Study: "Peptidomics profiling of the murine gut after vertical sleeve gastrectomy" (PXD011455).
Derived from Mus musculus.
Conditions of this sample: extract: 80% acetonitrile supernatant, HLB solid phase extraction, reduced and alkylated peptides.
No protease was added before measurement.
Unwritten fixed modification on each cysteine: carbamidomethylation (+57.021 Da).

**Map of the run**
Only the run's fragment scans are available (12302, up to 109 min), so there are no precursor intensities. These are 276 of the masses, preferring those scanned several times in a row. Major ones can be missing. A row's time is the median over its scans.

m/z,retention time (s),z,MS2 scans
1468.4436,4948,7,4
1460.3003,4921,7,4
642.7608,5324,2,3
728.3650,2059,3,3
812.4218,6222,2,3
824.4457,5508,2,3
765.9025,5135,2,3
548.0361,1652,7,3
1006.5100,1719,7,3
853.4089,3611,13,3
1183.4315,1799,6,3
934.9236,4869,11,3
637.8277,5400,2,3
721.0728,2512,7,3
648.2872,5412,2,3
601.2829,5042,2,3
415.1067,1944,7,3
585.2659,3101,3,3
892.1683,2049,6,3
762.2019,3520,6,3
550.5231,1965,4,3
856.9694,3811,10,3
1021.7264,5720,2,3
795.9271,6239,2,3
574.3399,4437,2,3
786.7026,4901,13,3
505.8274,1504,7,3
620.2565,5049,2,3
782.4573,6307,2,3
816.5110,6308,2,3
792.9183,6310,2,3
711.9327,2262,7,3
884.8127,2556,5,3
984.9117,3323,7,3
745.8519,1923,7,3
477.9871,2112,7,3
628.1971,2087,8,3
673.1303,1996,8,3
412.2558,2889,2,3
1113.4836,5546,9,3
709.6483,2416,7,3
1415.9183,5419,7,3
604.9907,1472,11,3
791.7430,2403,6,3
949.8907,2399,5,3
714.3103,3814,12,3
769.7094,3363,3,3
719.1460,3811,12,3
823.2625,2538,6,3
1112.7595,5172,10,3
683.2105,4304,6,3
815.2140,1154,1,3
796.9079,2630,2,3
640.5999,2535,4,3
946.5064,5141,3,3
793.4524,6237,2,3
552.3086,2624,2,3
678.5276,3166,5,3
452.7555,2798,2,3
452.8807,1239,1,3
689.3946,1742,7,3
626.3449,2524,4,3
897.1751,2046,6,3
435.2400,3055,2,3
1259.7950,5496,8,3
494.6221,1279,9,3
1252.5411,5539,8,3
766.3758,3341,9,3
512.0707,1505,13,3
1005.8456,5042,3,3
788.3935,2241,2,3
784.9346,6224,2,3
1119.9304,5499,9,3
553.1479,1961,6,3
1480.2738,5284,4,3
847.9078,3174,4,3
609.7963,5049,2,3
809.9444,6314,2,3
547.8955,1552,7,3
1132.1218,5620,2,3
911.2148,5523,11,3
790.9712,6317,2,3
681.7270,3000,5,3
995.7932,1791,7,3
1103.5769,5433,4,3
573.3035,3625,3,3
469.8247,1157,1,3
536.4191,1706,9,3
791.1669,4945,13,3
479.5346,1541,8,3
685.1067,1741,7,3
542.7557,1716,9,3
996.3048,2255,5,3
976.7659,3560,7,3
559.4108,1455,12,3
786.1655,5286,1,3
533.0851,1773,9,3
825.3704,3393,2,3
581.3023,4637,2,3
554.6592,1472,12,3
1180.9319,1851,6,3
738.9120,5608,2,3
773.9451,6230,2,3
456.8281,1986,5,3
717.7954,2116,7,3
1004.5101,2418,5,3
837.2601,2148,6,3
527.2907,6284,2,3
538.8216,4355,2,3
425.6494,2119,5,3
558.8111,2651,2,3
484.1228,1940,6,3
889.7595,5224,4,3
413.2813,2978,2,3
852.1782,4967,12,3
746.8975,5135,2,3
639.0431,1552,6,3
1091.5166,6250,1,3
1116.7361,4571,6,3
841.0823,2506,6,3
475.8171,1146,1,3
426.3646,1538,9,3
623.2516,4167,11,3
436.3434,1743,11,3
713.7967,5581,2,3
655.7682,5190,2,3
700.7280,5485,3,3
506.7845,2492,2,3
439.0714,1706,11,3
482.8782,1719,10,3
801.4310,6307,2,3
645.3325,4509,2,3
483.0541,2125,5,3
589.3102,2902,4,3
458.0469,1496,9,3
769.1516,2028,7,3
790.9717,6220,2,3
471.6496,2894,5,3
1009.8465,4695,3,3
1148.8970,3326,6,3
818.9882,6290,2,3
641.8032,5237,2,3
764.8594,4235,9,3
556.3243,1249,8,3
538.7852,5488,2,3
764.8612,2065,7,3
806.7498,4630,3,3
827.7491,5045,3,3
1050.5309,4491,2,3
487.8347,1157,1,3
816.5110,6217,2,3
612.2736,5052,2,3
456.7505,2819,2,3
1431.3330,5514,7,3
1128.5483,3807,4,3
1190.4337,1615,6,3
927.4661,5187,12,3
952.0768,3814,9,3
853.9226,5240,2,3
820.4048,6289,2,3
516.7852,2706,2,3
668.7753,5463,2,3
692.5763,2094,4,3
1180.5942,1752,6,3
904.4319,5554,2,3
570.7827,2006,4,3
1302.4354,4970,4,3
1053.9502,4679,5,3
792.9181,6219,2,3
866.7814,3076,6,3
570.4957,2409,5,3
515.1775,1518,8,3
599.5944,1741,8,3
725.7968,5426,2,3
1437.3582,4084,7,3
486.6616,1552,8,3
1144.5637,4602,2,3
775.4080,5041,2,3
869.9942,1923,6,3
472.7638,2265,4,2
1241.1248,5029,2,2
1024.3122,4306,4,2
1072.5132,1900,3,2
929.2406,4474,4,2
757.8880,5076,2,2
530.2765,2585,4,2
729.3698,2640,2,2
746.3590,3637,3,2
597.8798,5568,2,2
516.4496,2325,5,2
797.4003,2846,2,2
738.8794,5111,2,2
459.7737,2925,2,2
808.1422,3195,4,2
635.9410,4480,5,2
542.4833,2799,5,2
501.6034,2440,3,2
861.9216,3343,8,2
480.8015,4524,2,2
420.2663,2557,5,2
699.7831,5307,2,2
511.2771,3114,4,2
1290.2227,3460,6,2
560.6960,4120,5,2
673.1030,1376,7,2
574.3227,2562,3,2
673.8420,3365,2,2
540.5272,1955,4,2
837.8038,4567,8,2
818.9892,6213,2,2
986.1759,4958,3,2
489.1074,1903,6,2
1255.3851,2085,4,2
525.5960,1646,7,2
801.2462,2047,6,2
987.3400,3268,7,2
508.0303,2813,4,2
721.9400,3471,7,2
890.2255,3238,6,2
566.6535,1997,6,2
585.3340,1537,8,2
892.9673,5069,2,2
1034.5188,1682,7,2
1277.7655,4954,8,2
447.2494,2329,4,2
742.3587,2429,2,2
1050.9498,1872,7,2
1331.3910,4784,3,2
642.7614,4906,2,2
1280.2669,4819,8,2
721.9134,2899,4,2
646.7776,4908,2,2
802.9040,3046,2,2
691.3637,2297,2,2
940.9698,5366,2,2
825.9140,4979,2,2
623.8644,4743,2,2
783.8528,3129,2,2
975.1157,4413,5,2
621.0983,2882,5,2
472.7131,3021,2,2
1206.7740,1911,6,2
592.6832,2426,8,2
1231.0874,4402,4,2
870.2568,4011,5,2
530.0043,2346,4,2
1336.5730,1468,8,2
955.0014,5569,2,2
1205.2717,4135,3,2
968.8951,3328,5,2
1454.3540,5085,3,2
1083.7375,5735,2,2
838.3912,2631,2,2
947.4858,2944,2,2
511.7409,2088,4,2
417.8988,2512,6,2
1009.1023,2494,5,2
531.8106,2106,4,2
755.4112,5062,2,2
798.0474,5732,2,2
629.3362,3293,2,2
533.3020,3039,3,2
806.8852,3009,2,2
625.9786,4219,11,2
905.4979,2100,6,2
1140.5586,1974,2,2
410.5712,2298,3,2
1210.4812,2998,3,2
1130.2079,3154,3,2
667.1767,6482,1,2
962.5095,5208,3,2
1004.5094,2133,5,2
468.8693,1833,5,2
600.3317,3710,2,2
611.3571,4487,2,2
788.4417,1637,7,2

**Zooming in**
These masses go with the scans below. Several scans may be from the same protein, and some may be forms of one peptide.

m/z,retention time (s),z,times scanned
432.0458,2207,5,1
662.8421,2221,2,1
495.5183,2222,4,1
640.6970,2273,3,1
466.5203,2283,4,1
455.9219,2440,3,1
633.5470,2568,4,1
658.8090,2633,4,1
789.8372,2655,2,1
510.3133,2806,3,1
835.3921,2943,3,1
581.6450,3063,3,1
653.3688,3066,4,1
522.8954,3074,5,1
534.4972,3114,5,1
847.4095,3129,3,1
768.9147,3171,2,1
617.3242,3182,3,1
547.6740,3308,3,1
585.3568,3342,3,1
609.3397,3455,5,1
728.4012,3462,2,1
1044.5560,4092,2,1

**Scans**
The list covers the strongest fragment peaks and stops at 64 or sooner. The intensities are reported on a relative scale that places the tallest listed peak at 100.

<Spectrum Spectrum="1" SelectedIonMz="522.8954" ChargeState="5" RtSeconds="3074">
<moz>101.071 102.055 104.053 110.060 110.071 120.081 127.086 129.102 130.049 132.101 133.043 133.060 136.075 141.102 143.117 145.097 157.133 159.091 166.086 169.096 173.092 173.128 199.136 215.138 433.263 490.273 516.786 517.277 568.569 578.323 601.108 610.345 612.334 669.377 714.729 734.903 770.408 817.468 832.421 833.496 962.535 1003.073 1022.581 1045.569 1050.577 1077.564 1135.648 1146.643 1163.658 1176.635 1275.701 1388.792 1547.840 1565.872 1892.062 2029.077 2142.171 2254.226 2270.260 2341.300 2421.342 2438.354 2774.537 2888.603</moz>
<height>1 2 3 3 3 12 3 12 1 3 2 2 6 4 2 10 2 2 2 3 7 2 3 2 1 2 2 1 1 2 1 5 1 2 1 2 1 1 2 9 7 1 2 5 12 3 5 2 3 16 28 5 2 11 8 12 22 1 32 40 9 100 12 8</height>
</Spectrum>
Ranked matches: {"ATPAKLNRQNQIVVDEIRERLF": 0.99}
What each peak is: 101.07 immonium Q, 102.06 immonium E, 120.08 immonium F, 141.10 PA-CO internal, 145.10 a2, 166.09 y1, 169.10 PA internal, 173.09 b2, 714.73 y17³⁺, 833.50 y6, 962.54 y7, 1077.56 y8, 1176.64 y9, 1275.70 y10, 1388.79 y11, 2029.08 y16, 2142.17 y17, 2270.26 y18, 2341.30 y19, 2421.34 y20-NH3, 2438.35 y20

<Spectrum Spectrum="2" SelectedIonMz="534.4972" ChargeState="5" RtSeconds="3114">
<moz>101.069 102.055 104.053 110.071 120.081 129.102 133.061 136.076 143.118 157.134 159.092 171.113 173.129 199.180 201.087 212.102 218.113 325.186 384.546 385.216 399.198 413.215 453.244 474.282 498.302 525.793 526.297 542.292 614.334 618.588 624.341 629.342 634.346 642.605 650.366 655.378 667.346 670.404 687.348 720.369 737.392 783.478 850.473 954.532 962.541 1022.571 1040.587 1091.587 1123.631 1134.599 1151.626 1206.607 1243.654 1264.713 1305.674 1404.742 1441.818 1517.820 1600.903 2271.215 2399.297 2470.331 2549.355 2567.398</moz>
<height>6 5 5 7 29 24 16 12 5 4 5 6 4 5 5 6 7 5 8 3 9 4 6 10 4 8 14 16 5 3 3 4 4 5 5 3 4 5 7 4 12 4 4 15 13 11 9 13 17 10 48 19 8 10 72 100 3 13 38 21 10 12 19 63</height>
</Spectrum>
Ranked matches: {"TPAKLNRQNQIVVDEIRERLFE": 0.90}
What each peak is: 101.07 immonium Q, 102.06 immonium E, 120.08 immonium F, 171.11 a2, 384.55 b10³⁺, 624.34 b11-NH3²⁺, 962.54 y7, 1091.59 y8, 1123.63 a10, 1134.60 b10-NH3, 1151.63 b10, 1206.61 y9, 1264.71 b11, 1305.67 y10, 1404.74 y11, 1517.82 y12, 2271.22 y18, 2399.30 y19, 2470.33 y20, 2567.40 y21

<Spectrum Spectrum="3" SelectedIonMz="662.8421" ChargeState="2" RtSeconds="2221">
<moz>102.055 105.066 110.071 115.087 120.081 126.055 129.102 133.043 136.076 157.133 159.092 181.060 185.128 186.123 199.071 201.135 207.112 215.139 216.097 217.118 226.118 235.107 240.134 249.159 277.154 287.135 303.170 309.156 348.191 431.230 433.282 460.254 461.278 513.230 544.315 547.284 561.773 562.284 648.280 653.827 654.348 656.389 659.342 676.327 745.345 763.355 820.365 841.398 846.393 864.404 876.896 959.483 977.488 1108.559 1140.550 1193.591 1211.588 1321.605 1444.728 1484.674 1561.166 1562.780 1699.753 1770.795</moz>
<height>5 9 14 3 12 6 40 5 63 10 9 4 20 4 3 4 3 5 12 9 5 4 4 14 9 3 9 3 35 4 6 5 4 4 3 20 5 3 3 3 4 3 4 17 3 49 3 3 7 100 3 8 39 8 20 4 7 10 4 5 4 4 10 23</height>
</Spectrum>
Ranked matches: {"LAYLTSESSRPT": 0.99}
What each peak is: 102.06 y1-H2O, 136.08 immonium Y, 157.13 a2, 185.13 b2, 207.11 AY-CO internal, 215.14 LT internal, 217.12 y2, 235.11 AY internal, 249.16 YL-CO internal, 277.15 YL internal, 348.19 b3, 433.28 a4, 460.25 y4, 461.28 b4, 544.32 b5-H2O, 547.28 y5, 561.77 y10-H2O²⁺, 676.33 y6, 745.35 y7-H2O, 763.36 y7, 846.39 y8-H2O, 864.40 y8, 959.48 y9-H2O, 977.49 y9, 1108.56 b10, 1140.55 y10, 1211.59 y11

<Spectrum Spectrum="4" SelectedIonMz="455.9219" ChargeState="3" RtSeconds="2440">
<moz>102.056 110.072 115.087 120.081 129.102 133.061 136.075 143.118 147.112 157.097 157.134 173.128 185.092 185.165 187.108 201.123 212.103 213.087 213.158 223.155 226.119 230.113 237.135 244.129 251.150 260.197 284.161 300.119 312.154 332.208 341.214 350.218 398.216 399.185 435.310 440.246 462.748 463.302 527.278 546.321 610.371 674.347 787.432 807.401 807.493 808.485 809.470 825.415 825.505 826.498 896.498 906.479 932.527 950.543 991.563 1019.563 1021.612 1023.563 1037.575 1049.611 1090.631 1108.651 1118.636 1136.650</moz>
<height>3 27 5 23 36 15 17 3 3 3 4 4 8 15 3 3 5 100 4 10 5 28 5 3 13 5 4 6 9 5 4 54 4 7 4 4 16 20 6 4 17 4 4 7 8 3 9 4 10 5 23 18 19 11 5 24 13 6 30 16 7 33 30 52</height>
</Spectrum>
Ranked matches: {"LVHIFKPDVSPN": 0.99}
What each peak is: 110.07 immonium H, 120.08 immonium F, 133.06 y1, 157.10 SP-CO internal, 185.09 SP internal, 185.17 a2, 187.11 VS internal, 212.10 y2-H2O, 213.09 y2-NH3, 213.16 b2, 223.16 HI-CO internal, 230.11 y2, 237.14 VH internal, 251.15 HI internal, 284.16 VSP internal, 300.12 y3-NH3, 312.15 PDV internal, 332.21 b3-H2O, 350.22 b3, 398.22 HIF internal, 399.19 y4-NH3, 435.31 a4, 463.30 b4, 610.37 b5, 932.53 b8-H2O, 950.54 b8, 1021.61 a9, 1049.61 b9, 1108.65 a10, 1118.64 b10-H2O, 1136.65 b10

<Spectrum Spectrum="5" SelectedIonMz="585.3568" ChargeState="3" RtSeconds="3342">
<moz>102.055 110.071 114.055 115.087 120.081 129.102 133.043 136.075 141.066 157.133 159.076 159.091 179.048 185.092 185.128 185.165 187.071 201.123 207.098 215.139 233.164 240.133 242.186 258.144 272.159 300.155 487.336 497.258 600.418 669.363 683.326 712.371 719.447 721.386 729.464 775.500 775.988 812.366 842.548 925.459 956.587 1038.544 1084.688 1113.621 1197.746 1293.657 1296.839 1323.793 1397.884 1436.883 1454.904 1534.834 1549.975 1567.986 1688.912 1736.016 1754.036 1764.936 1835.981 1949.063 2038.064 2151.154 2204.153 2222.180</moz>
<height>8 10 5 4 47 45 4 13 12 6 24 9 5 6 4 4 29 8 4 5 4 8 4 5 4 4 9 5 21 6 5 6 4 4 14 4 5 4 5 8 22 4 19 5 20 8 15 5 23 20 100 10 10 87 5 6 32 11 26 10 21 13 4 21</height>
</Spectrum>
Ranked matches: {"GELGTVLKNLELARKL": 0.99}
What each peak is: 102.06 immonium E, 157.13 LA-CO internal, 159.08 a2, 185.13 LA internal, 187.07 b2, 201.12 TV internal, 240.13 GTV-H2O internal, 242.19 y2-H2O, 258.14 GTV internal, 272.16 a3, 300.16 b3, 487.34 y4, 600.42 y5, 719.45 y13-NH3²⁺, 729.46 y6, 775.50 y14-H2O²⁺, 775.99 y14-NH3²⁺, 842.55 y7, 956.59 y8, 1084.69 y9, 1296.84 y11, 1397.88 y12, 1436.88 y13-H2O, 1454.90 y13, 1549.98 y14-H2O, 1567.99 y14

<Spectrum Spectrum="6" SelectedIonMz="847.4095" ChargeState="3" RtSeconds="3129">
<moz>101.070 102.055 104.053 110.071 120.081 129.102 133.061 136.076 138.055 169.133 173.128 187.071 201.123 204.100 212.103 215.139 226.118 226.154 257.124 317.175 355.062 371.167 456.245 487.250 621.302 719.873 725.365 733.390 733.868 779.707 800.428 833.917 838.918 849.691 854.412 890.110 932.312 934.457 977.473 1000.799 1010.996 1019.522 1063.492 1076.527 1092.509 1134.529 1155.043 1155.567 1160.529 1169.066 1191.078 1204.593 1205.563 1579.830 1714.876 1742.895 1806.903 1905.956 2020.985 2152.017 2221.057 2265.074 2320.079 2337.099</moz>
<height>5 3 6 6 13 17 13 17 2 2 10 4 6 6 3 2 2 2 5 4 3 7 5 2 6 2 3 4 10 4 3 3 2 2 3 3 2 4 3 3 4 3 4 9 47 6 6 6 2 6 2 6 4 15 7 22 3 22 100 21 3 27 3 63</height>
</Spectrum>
Ranked matches: {"DRLHISPDRVYINYYDMNAAN": 0.90}
What each peak is: 104.05 immonium M, 110.07 immonium H, 133.06 y1, 136.08 immonium Y, 173.13 IS-CO internal, 187.07 y2-NH3, 201.12 IS internal, 204.10 y2, 257.12 y3-H2O, 371.17 y4-H2O, 733.39 b12²⁺, 934.46 b8, 1011.00 b16²⁺, 1076.53 b17²⁺, 1160.53 b19-NH3²⁺, 1169.07 b19²⁺, 1204.59 b20²⁺, 1579.83 b13, 1742.90 b14, 1905.96 b15, 2020.99 b16, 2152.02 b17, 2320.08 b19-NH3, 2337.10 b19

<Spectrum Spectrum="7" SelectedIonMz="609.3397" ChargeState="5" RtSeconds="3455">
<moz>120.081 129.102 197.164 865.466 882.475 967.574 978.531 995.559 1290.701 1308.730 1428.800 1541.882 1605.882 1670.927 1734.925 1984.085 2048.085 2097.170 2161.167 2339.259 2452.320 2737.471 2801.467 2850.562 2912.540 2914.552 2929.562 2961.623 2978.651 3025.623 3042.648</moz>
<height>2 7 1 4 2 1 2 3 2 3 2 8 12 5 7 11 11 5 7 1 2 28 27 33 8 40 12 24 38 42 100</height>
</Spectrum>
Ranked matches: {"KLNRQNQIVVDEIRERLFEQVM[Oxidation]RI": 0.90}
What each peak is: 120.08 immonium F, 865.47 b7-NH3, 1308.73 b11, 1428.80 y11-CH4SO, 1541.88 y12-CH4SO, 1605.88 y12, 1670.93 y13-CH4SO, 1734.93 y13, 1984.09 y16-CH4SO, 2048.09 y16, 2097.17 y17-CH4SO, 2161.17 y17, 2339.26 y19-CH4SO, 2737.47 y22-CH4SO, 2801.47 y22, 2850.56 y23-CH4SO, 2914.55 y23, 3042.65 parent

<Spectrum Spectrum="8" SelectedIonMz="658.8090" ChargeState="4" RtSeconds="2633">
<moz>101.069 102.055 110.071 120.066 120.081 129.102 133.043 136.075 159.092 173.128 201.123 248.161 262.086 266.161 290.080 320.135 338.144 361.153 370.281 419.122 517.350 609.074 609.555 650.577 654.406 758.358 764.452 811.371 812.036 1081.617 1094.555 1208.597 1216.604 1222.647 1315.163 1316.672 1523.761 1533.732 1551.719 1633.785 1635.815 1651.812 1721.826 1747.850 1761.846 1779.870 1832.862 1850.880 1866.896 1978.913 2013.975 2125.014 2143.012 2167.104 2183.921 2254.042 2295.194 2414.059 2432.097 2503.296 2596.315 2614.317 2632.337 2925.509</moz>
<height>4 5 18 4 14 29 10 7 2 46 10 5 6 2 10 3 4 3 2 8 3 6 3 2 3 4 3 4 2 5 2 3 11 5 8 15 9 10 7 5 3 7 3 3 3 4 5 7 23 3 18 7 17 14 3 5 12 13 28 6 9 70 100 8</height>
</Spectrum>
Ranked matches: {"SICEEFSQQADDKGCFRQVVKT": 0.90}
What each peak is: 101.07 immonium Q, 102.06 y1-H2O, 120.07 y1, 120.08 immonium F, 133.04 immonium C(cam), 173.13 a2, 201.12 b2, 248.16 y2, 361.15 b3, 419.12 CEE internal, 811.37 y20³⁺, 1523.76 y13, 1633.79 y14-H2O, 1651.81 y14, 1761.85 y15-H2O, 1779.87 y15, 1866.90 y16, 2013.98 y17, 2125.01 y18-H2O, 2143.01 y18, 2254.04 y19-H2O, 2414.06 y20-H2O, 2432.10 y20

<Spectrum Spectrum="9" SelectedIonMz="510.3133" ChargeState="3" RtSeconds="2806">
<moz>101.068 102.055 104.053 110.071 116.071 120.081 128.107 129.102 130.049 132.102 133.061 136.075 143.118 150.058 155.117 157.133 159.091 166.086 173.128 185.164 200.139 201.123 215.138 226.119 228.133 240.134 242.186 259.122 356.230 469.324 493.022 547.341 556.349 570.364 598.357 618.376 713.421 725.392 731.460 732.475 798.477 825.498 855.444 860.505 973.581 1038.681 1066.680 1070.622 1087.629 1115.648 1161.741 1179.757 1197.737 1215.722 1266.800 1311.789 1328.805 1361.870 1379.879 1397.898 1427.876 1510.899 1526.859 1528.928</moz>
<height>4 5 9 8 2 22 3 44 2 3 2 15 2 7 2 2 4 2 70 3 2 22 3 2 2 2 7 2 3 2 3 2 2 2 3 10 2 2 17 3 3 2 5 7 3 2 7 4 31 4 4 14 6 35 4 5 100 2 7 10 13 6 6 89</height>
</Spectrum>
Ranked matches: {"TVLKNLELARKLM": 0.99}
What each peak is: 102.06 immonium E, 104.05 immonium M, 150.06 y1, 173.13 a2, 200.14 NL-CO internal, 201.12 b2, 228.13 NL internal, 242.19 LK internal, 356.23 LKN internal, 469.32 LARK internal, 547.34 y4, 556.35 b5, 618.38 y5, 731.46 y6, 798.48 b7, 860.51 y7, 973.58 y8, 1070.62 y9-NH3, 1087.63 y9, 1197.74 y10-H2O, 1215.72 y10, 1266.80 b11, 1311.79 y11-NH3, 1328.81 y11, 1361.87 b12-H2O, 1379.88 b12, 1427.88 y12, 1528.93 parent

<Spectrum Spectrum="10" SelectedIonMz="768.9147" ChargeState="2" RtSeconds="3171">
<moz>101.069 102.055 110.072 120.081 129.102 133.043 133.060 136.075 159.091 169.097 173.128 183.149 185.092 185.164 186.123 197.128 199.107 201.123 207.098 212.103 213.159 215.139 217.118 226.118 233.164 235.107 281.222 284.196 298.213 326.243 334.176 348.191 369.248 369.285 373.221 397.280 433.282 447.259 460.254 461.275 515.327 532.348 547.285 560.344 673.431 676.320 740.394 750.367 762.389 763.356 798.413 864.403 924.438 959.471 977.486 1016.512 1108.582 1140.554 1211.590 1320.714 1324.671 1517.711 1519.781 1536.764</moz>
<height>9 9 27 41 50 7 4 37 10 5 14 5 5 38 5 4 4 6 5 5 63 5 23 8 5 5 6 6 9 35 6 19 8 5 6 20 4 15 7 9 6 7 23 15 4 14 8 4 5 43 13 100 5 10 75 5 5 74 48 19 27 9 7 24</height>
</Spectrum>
Relative to scan 3, the neutral mass is about 212.15 Da heavier. The peaks in common include scan 3's y4, y5, y6, y7, y8, y9, y10 and y11. Moved by the same mass: scan 3's b2 to 397.28 (b4 here), b3 to 560.34 (b5 here), b4 to 673.43 (b6 here), b10 to 1320.71 (b12 here).
Ranked matches: {"VLLAYLTSESSRPT": 0.99}
What each peak is: 102.06 y1-H2O, 136.08 immonium Y, 185.16 a2, 197.13 LT-H2O internal, 199.11 y2-H2O, 213.16 b2, 215.14 LT internal, 217.12 y2, 235.11 AY internal, 298.21 LLA internal, 326.24 b3, 348.19 LAY internal, 369.29 a4, 373.22 y3, 397.28 b4, 460.25 y4, 461.28 LLAY internal, 532.35 a5, 547.29 y5, 560.34 b5, 673.43 b6, 676.32 y6, 763.36 y7, 864.40 y8, 959.47 y9-H2O, 977.49 y9, 1140.55 y10, 1211.59 y11, 1320.71 b12, 1324.67 y12

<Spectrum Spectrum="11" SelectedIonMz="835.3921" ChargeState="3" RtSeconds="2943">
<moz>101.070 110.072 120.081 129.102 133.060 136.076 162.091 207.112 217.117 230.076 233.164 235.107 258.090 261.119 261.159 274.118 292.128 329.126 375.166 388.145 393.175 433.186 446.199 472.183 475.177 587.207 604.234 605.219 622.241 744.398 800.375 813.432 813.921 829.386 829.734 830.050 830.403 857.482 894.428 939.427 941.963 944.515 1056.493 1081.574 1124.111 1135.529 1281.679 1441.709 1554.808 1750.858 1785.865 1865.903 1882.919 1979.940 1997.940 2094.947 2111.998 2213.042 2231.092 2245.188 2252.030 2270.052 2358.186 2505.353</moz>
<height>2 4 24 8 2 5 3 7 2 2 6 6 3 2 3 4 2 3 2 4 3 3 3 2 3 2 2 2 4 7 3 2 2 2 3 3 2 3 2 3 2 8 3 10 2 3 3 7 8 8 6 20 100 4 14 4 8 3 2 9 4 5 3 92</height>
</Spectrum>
Ranked matches: {"FSGTNDPCALCSLHSIGKIGGAQN": 0.99}
What each peak is: 101.07 immonium Q, 110.07 immonium H, 120.08 immonium F, 133.06 y1, 207.11 a2, 230.08 ND internal, 235.11 b2, 258.09 PC internal, 261.12 y2, 274.12 b3-H2O, 292.13 b3, 329.13 PCA internal, 375.17 b4-H2O, 388.15 GTND internal, 393.18 b4, 446.20 y5, 604.23 b6-H2O, 605.22 b6-NH3, 622.24 b6, 744.40 y8, 813.43 y16²⁺, 829.39 parent-H2O³⁺, 857.48 y9, 941.96 y18²⁺, 944.52 y10, 1056.49 y20²⁺, 1081.57 y11, 1135.53 y22²⁺, 1281.68 y13, 1441.71 y14, 1554.81 y15, 1785.87 y17, 1865.90 y18-NH3, 1882.92 y18, 1979.94 y19-H2O, 1997.94 y19, 2094.95 y20-NH3, 2112.00 y20, 2213.04 y21, 2252.03 y22-H2O, 2270.05 y22

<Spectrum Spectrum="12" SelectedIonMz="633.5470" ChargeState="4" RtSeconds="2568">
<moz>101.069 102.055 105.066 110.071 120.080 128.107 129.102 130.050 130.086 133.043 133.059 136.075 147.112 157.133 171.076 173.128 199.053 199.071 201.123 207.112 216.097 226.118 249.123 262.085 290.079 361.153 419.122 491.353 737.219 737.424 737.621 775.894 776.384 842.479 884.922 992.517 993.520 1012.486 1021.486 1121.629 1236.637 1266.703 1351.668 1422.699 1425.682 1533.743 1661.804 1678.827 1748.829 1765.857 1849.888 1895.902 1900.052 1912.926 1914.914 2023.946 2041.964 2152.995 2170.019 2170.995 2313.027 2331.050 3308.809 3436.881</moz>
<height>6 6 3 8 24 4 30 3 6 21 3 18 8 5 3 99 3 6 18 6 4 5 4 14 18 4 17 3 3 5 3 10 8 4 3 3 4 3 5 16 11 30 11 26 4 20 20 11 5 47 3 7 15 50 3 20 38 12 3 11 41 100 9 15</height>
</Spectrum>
Compared with scan 8, this peptide measures about 101.05 Da lighter. Recurring here: scan 8's b2 and b3. Moved by the same mass: scan 8's y2 to 147.11 (y1 here), y13 to 1422.70 (y12 here), y15 to 1678.83 (y14 here), y16 to 1765.86 (y15 here), y17 to 1912.93 (y16 here).
Ranked matches: {"SICEEFSQQADDKGCFRQVVK": 0.99}
What each peak is: 102.06 immonium E, 120.08 immonium F, 129.10 y1-H2O, 130.09 y1-NH3, 133.04 immonium C(cam), 147.11 y1, 173.13 y3²⁺, 201.12 b2, 216.10 SQ internal, 262.09 CE-CO internal, 290.08 CE internal, 361.15 b3, 419.12 CEE internal, 775.89 y13²⁺, 993.52 y8, 1012.49 y17-H2O²⁺, 1021.49 y17²⁺, 1121.63 y9, 1236.64 y10, 1351.67 y11, 1422.70 y12, 1533.74 y13-NH3, 1661.80 y14-NH3, 1678.83 y14, 1748.83 y15-NH3, 1765.86 y15, 1895.90 y16-NH3, 1912.93 y16, 2023.95 y17-H2O, 2041.96 y17, 2153.00 y18-H2O, 2171.00 y18, 2313.03 y19-H2O, 2331.05 y19

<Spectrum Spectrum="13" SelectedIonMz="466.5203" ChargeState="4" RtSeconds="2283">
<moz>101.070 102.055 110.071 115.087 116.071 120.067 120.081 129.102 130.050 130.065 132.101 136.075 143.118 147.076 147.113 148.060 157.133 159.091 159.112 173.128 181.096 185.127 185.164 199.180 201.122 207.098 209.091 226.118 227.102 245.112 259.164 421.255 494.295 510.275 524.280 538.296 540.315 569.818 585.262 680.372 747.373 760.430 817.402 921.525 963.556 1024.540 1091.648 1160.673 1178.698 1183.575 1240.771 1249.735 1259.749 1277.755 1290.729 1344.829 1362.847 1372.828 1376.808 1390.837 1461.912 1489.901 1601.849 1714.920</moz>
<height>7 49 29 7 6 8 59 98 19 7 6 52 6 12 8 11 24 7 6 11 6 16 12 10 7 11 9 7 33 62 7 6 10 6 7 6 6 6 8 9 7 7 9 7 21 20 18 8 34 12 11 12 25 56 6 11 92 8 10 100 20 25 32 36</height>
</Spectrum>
Ranked matches: {"ALVHKDTVVKSVIVEPE": 0.99}
What each peak is: 102.06 immonium E, 110.07 immonium H, 130.05 y1-H2O, 148.06 y1, 157.13 a2, 185.13 b2, 227.10 y2-H2O, 245.11 y2, 421.26 b4, 540.32 b15³⁺, 963.56 b9, 1091.65 b10, 1160.67 b11-H2O, 1178.70 b11, 1259.75 b12-H2O, 1277.76 b12, 1362.85 a13, 1372.83 b13-H2O, 1390.84 b13, 1461.91 a14, 1489.90 b14

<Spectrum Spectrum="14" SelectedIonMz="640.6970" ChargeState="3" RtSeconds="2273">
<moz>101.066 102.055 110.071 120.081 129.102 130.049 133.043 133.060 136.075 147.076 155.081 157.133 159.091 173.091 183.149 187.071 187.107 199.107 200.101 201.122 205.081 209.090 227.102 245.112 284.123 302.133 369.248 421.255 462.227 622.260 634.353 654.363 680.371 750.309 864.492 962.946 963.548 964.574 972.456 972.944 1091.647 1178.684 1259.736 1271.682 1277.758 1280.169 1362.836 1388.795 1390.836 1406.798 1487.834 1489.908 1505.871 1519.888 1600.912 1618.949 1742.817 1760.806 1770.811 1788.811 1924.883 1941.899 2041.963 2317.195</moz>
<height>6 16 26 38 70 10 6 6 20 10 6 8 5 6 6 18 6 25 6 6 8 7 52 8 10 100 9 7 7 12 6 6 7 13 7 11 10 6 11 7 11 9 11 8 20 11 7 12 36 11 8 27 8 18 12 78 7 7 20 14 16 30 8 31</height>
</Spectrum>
Against scan 13, the neutral mass is about 57.02 Da heavier. Shared peaks include that scan's b4, b9, b10, b11, b12, b13 and b14. Shifted by that mass: scan 13's y1 to 205.08 (y2 here), y2 to 302.13 (y3 here).
Ranked matches: {"ALVHKDTVVKSVIVEPEG": 0.99}
What each peak is: 102.06 immonium E, 110.07 immonium H, 157.13 a2, 187.07 y2-H2O, 205.08 y2, 284.12 y3-H2O, 302.13 y3, 421.26 b4, 864.49 b8, 963.55 b9, 1091.65 b10, 1178.68 b11, 1259.74 b12-H2O, 1277.76 b12, 1362.84 a13, 1390.84 b13, 1489.91 b14, 1618.95 b15

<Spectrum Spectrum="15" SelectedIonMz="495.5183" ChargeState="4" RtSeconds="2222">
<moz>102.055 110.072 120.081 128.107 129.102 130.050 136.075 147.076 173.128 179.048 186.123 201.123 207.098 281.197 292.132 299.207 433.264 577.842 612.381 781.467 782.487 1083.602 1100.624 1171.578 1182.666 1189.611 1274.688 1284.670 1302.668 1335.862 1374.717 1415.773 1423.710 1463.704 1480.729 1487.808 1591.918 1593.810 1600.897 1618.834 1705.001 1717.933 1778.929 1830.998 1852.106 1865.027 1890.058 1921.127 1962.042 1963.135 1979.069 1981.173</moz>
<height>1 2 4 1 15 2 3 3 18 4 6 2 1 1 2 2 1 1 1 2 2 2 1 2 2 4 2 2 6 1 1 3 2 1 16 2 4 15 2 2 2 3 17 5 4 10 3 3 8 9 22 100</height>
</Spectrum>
Ranked matches: {"SIGKIGGAQNRNYSKLLC": 0.90}
What each peak is: 136.08 immonium Y, 173.13 a2, 179.05 y1, 201.12 b2, 292.13 y2, 299.21 IGK internal, 1423.71 y12, 1463.70 y13-NH3, 1480.73 y13, 1593.81 y14, 1778.93 y16

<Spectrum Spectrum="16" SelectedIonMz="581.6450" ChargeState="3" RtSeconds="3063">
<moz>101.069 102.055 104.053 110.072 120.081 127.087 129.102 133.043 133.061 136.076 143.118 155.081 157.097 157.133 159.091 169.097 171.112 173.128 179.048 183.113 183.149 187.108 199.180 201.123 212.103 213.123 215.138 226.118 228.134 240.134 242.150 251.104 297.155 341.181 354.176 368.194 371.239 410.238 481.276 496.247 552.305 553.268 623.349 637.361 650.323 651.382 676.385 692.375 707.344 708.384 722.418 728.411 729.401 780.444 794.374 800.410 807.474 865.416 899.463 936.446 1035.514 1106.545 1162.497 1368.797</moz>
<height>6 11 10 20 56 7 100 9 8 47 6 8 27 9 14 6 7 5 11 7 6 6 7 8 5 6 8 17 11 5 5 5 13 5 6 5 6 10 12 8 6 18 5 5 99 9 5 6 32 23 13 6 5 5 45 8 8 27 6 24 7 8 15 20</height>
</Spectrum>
Ranked matches: {"GVAPQALAVAASGPGSSFR": 0.99}
What each peak is: 101.07 immonium Q, 120.08 immonium F, 127.09 GP-CO internal, 129.10 a2, 143.12 VA-CO internal, 155.08 GP internal, 157.10 b2, 169.10 AP internal, 171.11 VA internal, 212.10 GPG internal, 226.12 PQ internal, 228.13 b3, 242.15 AVA internal, 297.16 APQ internal, 354.18 y7²⁺, 368.19 APQA internal, 410.24 PQAL internal, 481.28 PQALA internal, 496.25 y4, 553.27 y5, 637.36 b7, 650.32 y6, 707.34 y7, 794.37 y8, 807.47 b9, 865.42 y9, 936.45 y10, 1035.51 y11, 1106.55 y12

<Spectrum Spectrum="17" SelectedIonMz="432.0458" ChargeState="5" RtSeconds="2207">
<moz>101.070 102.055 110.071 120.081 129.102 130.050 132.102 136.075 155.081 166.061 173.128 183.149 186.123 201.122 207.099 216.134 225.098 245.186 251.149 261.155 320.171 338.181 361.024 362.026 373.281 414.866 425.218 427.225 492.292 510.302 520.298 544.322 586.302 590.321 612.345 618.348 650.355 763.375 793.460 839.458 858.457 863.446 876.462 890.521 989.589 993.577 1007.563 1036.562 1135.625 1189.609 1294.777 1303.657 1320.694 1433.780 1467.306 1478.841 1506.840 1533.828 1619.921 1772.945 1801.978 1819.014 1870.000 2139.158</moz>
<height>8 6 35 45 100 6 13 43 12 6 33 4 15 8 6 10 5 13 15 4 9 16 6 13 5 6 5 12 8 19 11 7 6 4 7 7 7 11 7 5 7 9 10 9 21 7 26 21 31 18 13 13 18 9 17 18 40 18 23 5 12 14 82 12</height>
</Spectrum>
Ranked matches: {"SLHSIGKIGGAQNRNYSKLL": 0.99}
What each peak is: 101.07 immonium Q, 110.07 immonium H, 132.10 y1, 136.08 immonium Y, 173.13 a2, 201.12 b2, 245.19 y2, 320.17 b3-H2O, 338.18 b3, 373.28 y3, 425.22 b4, 1007.56 y8, 1135.63 y9, 1303.66 y12-NH3, 1320.69 y12, 1433.78 y13, 1533.83 b15, 1801.98 y17-NH3, 1819.01 y17

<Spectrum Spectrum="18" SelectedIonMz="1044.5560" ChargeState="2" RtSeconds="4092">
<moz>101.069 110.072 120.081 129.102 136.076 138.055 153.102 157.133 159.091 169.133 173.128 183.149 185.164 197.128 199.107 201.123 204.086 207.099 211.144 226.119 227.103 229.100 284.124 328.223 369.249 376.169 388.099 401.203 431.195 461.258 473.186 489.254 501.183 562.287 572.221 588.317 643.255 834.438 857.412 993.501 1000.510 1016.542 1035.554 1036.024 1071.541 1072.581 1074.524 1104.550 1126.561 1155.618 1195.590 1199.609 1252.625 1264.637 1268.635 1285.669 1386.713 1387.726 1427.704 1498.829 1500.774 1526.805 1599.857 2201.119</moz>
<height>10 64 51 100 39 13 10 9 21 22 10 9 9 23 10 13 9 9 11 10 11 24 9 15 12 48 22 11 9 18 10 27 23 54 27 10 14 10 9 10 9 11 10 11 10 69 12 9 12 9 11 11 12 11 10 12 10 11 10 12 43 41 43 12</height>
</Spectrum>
Ranked matches: {"PMFIVNTNVPRASVPEGFL": 0.90}
What each peak is: 120.08 immonium F, 229.10 b2, 284.12 PEG internal, 376.17 b3, 431.20 PEGF internal, 461.26 a4, 489.25 b4, 562.29 y5, 588.32 b5, 1016.54 b9, 1035.55 parent-H2O²⁺, 1036.02 parent-NH3²⁺, 1072.58 y10, 1285.67 y12, 1386.71 y13, 1387.73 y13 13C, 1500.77 y14, 1526.81 b14, 1599.86 y15

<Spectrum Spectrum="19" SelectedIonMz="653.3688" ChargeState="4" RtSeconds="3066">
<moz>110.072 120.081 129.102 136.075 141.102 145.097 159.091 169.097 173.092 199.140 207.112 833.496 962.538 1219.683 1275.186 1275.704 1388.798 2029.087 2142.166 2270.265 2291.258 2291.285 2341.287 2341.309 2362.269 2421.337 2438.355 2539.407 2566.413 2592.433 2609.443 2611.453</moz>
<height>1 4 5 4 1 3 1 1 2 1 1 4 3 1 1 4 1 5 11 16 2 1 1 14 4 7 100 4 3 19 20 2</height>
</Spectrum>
Same neutral mass as scan 1, in a different charge state and at about the same time. Shared peaks include scan 1's y7, y10, y11, y16, y17, y18, y19 and y20.
Ranked matches: {"ATPAKLNRQNQIVVDEIRERLF": 0.90}
What each peak is: 120.08 immonium F, 141.10 PA-CO internal, 145.10 a2, 169.10 PA internal, 173.09 b2, 833.50 y6, 962.54 y7, 1219.68 y20²⁺, 1275.70 y10, 1388.80 y11, 2029.09 y16, 2142.17 y17, 2270.27 y18, 2341.31 y19, 2421.34 y20-NH3, 2438.36 y20, 2539.41 y21

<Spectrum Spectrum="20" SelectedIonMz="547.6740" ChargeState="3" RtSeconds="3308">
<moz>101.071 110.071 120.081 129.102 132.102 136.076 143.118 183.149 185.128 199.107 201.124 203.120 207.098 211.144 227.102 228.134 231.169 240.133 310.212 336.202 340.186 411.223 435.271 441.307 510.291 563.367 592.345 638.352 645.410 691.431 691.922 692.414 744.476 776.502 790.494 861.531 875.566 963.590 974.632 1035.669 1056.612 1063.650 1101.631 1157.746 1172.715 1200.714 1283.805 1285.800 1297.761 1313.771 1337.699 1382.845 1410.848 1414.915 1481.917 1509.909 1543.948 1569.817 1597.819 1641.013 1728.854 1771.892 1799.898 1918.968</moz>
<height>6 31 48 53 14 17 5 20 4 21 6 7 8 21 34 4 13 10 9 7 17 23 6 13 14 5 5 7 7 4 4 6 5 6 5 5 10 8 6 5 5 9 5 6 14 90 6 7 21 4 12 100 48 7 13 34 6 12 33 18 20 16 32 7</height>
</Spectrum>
Ranked matches: {"PELAVQKVVVHPLVL": 0.99}
What each peak is: 101.07 immonium Q, 110.07 immonium H, 132.10 y1, 183.15 PL-CO internal, 185.13 LA internal, 199.11 a2, 211.14 PL internal, 227.10 b2, 228.13 VQ internal, 231.17 y2, 310.21 PLV internal, 336.20 VVH internal, 340.19 b3, 411.22 b4, 435.27 VVVH internal, 441.31 y4, 510.29 b5, 592.35 b11-NH3²⁺, 638.35 b6, 776.50 y7, 875.57 y8, 1063.65 b10, 1172.72 a11, 1200.71 b11, 1297.76 b12, 1382.85 a13, 1410.85 b13, 1414.92 y13, 1481.92 a14, 1509.91 b14, 1543.95 y14, 1641.01 parent

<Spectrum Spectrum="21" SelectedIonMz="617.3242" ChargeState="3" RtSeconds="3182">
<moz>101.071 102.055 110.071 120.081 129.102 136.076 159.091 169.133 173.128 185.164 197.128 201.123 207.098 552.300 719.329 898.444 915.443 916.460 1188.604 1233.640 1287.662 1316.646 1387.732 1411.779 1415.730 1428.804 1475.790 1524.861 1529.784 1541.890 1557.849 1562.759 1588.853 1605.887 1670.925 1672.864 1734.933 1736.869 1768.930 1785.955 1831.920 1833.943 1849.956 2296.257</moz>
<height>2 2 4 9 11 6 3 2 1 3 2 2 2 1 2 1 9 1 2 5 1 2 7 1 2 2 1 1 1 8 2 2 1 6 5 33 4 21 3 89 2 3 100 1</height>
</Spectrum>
Ranked matches: {"DEIRERLFEQVM[Oxidation]RI": 0.90}
What each peak is: 101.07 immonium Q, 102.06 immonium E, 120.08 immonium F, 1188.60 b9, 1316.65 b10, 1387.73 a11, 1415.73 b11, 1428.80 y11-CH4SO, 1475.79 y11-NH3, 1541.89 y12-CH4SO, 1562.76 b12, 1588.85 y12-NH3, 1605.89 y12, 1670.93 y13-CH4SO, 1734.93 y13, 1849.96 parent

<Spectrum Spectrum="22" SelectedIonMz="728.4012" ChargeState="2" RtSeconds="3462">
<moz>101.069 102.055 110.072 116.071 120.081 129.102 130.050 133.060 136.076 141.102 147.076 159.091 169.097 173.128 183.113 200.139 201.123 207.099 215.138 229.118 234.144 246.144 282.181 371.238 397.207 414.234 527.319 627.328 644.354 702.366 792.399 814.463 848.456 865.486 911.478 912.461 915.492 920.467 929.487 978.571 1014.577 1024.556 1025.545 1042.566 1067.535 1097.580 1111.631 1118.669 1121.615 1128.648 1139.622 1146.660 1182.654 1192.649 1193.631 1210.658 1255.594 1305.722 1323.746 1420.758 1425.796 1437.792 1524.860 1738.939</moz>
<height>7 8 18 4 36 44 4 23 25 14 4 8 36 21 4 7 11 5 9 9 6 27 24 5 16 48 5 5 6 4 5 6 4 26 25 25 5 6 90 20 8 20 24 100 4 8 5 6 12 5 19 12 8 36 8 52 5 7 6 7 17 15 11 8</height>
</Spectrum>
Ranked matches: {"QVM[Oxidation]RIGLDLPALN": 0.99}
What each peak is: 101.07 a1, 133.06 y1, 141.10 PA-CO internal, 169.10 PA internal, 200.14 a2, 229.12 y2-NH3, 246.14 y2, 282.18 LPA internal, 397.21 y4-NH3, 414.23 y4, 527.32 y5, 627.33 b5-NH3, 644.35 b5, 814.46 b7, 865.49 b8-CH4SO, 911.48 b8-H2O, 912.46 b8-NH3, 929.49 b8, 978.57 b9-CH4SO, 1014.58 a9, 1024.56 b9-H2O, 1025.55 b9-NH3, 1042.57 b9, 1111.63 a10, 1121.62 b10-H2O, 1139.62 b10, 1146.66 b11-CH4SO, 1192.65 b11-H2O, 1193.63 b11-NH3, 1210.66 b11, 1305.72 b12-H2O, 1323.75 b12

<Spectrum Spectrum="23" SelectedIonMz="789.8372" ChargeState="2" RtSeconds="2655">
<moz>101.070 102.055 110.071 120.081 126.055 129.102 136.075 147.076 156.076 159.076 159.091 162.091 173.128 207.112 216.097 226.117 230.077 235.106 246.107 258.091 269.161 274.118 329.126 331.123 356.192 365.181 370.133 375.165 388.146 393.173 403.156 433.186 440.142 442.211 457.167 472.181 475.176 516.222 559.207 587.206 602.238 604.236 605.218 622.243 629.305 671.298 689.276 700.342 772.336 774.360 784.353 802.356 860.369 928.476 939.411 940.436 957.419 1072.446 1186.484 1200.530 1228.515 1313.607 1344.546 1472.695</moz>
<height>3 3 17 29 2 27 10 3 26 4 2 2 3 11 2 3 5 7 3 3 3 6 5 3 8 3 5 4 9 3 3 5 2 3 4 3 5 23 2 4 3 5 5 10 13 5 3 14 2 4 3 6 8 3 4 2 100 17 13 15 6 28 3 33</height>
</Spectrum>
Compared with scan 11, this peptide measures about 925.49 Da lighter. Recurring here: that scan's b2, b4 and b6. Moved by the same mass: that scan's y11 to 156.08 (y1 here), y13 to 356.19 (y3 here), y14 to 516.22 (y4 here), y15 to 629.31 (y5 here), y17 to 860.37 (y7 here).
Ranked matches: {"FSGTNDPCALCSLH": 0.99}
What each peak is: 110.07 immonium H, 120.08 immonium F, 156.08 y1, 159.08 GT internal, 207.11 a2, 216.10 TN internal, 230.08 ND internal, 235.11 b2, 246.11 SGT internal, 258.09 PC internal, 269.16 y2, 274.12 b3-H2O, 329.13 PCA internal, 331.12 TND internal, 356.19 y3, 365.18 a4, 375.17 b4-H2O, 388.15 GTND internal, 393.17 b4, 442.21 PCAL internal, 516.22 y4, 602.24 PCALC internal, 604.24 b6-H2O, 605.22 b6-NH3, 622.24 b6, 629.31 y5, 700.34 y6, 860.37 y7, 939.41 y8-H2O, 957.42 y8, 1072.45 y9, 1186.48 y10, 1344.55 y12

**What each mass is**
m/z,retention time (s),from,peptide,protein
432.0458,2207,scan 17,SLHSIGKIGGAQNRNYSKLL,Mif
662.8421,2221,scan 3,LAYLTSESSRPT,Pzp
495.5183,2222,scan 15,SIGKIGGAQNRNYSKLLC,Mif
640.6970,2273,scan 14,ALVHKDTVVKSVIVEPEG,Pzp
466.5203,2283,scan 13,ALVHKDTVVKSVIVEPE,Pzp
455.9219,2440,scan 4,LVHIFKPDVSPN,Scarb2
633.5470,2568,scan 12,SICEEFSQQADDKGCFRQVVK,Pzp
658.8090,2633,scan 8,SICEEFSQQADDKGCFRQVVKT,Pzp
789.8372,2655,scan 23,FSGTNDPCALCSLH,Mif
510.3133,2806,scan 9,TVLKNLELARKLM,Mpo
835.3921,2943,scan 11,FSGTNDPCALCSLHSIGKIGGAQN,Mif
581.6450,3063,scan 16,GVAPQALAVAASGPGSSFR,Pzp
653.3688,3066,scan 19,ATPAKLNRQNQIVVDEIRERLF,Mpo
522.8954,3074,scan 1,ATPAKLNRQNQIVVDEIRERLF,Mpo
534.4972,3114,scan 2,TPAKLNRQNQIVVDEIRERLFE,Mpo
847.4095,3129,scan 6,DRLHISPDRVYINYYDMNAAN,Mif
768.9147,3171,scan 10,VLLAYLTSESSRPT,Pzp
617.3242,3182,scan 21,DEIRERLFEQVM[Oxidation]RI,Mpo
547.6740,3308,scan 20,PELAVQKVVVHPLVL,Psmd7
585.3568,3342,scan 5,GELGTVLKNLELARKL,Mpo
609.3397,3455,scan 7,KLNRQNQIVVDEIRERLFEQVM[Oxidation]RI,Mpo
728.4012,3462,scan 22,QVM[Oxidation]RIGLDLPALN,Mpo
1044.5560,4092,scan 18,PMFIVNTNVPRASVPEGFL,Mif

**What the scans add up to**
- Scans 1, 2, 5, 7, 9, 19, 21 and 22: 7 peptides of Myeloperoxidase (Mpo, P11247). These scans cover residues 526-561 and 589-605 of its 718 residues.
- Scans 3, 8, 10, 12, 13, 14 and 16: 7 peptides of Pregnancy zone protein (Pzp, Q61838). These scans cover residues 284-305, 700-718, 904-921 and 1225-1238 of its 1495 residues.
- Scans 6, 11, 15, 17, 18 and 23: 6 peptides of Macrophage migration inhibitory factor (Mif, P34884). These scans cover residues 2-20, 50-81 and 86-106 of its 115 residues.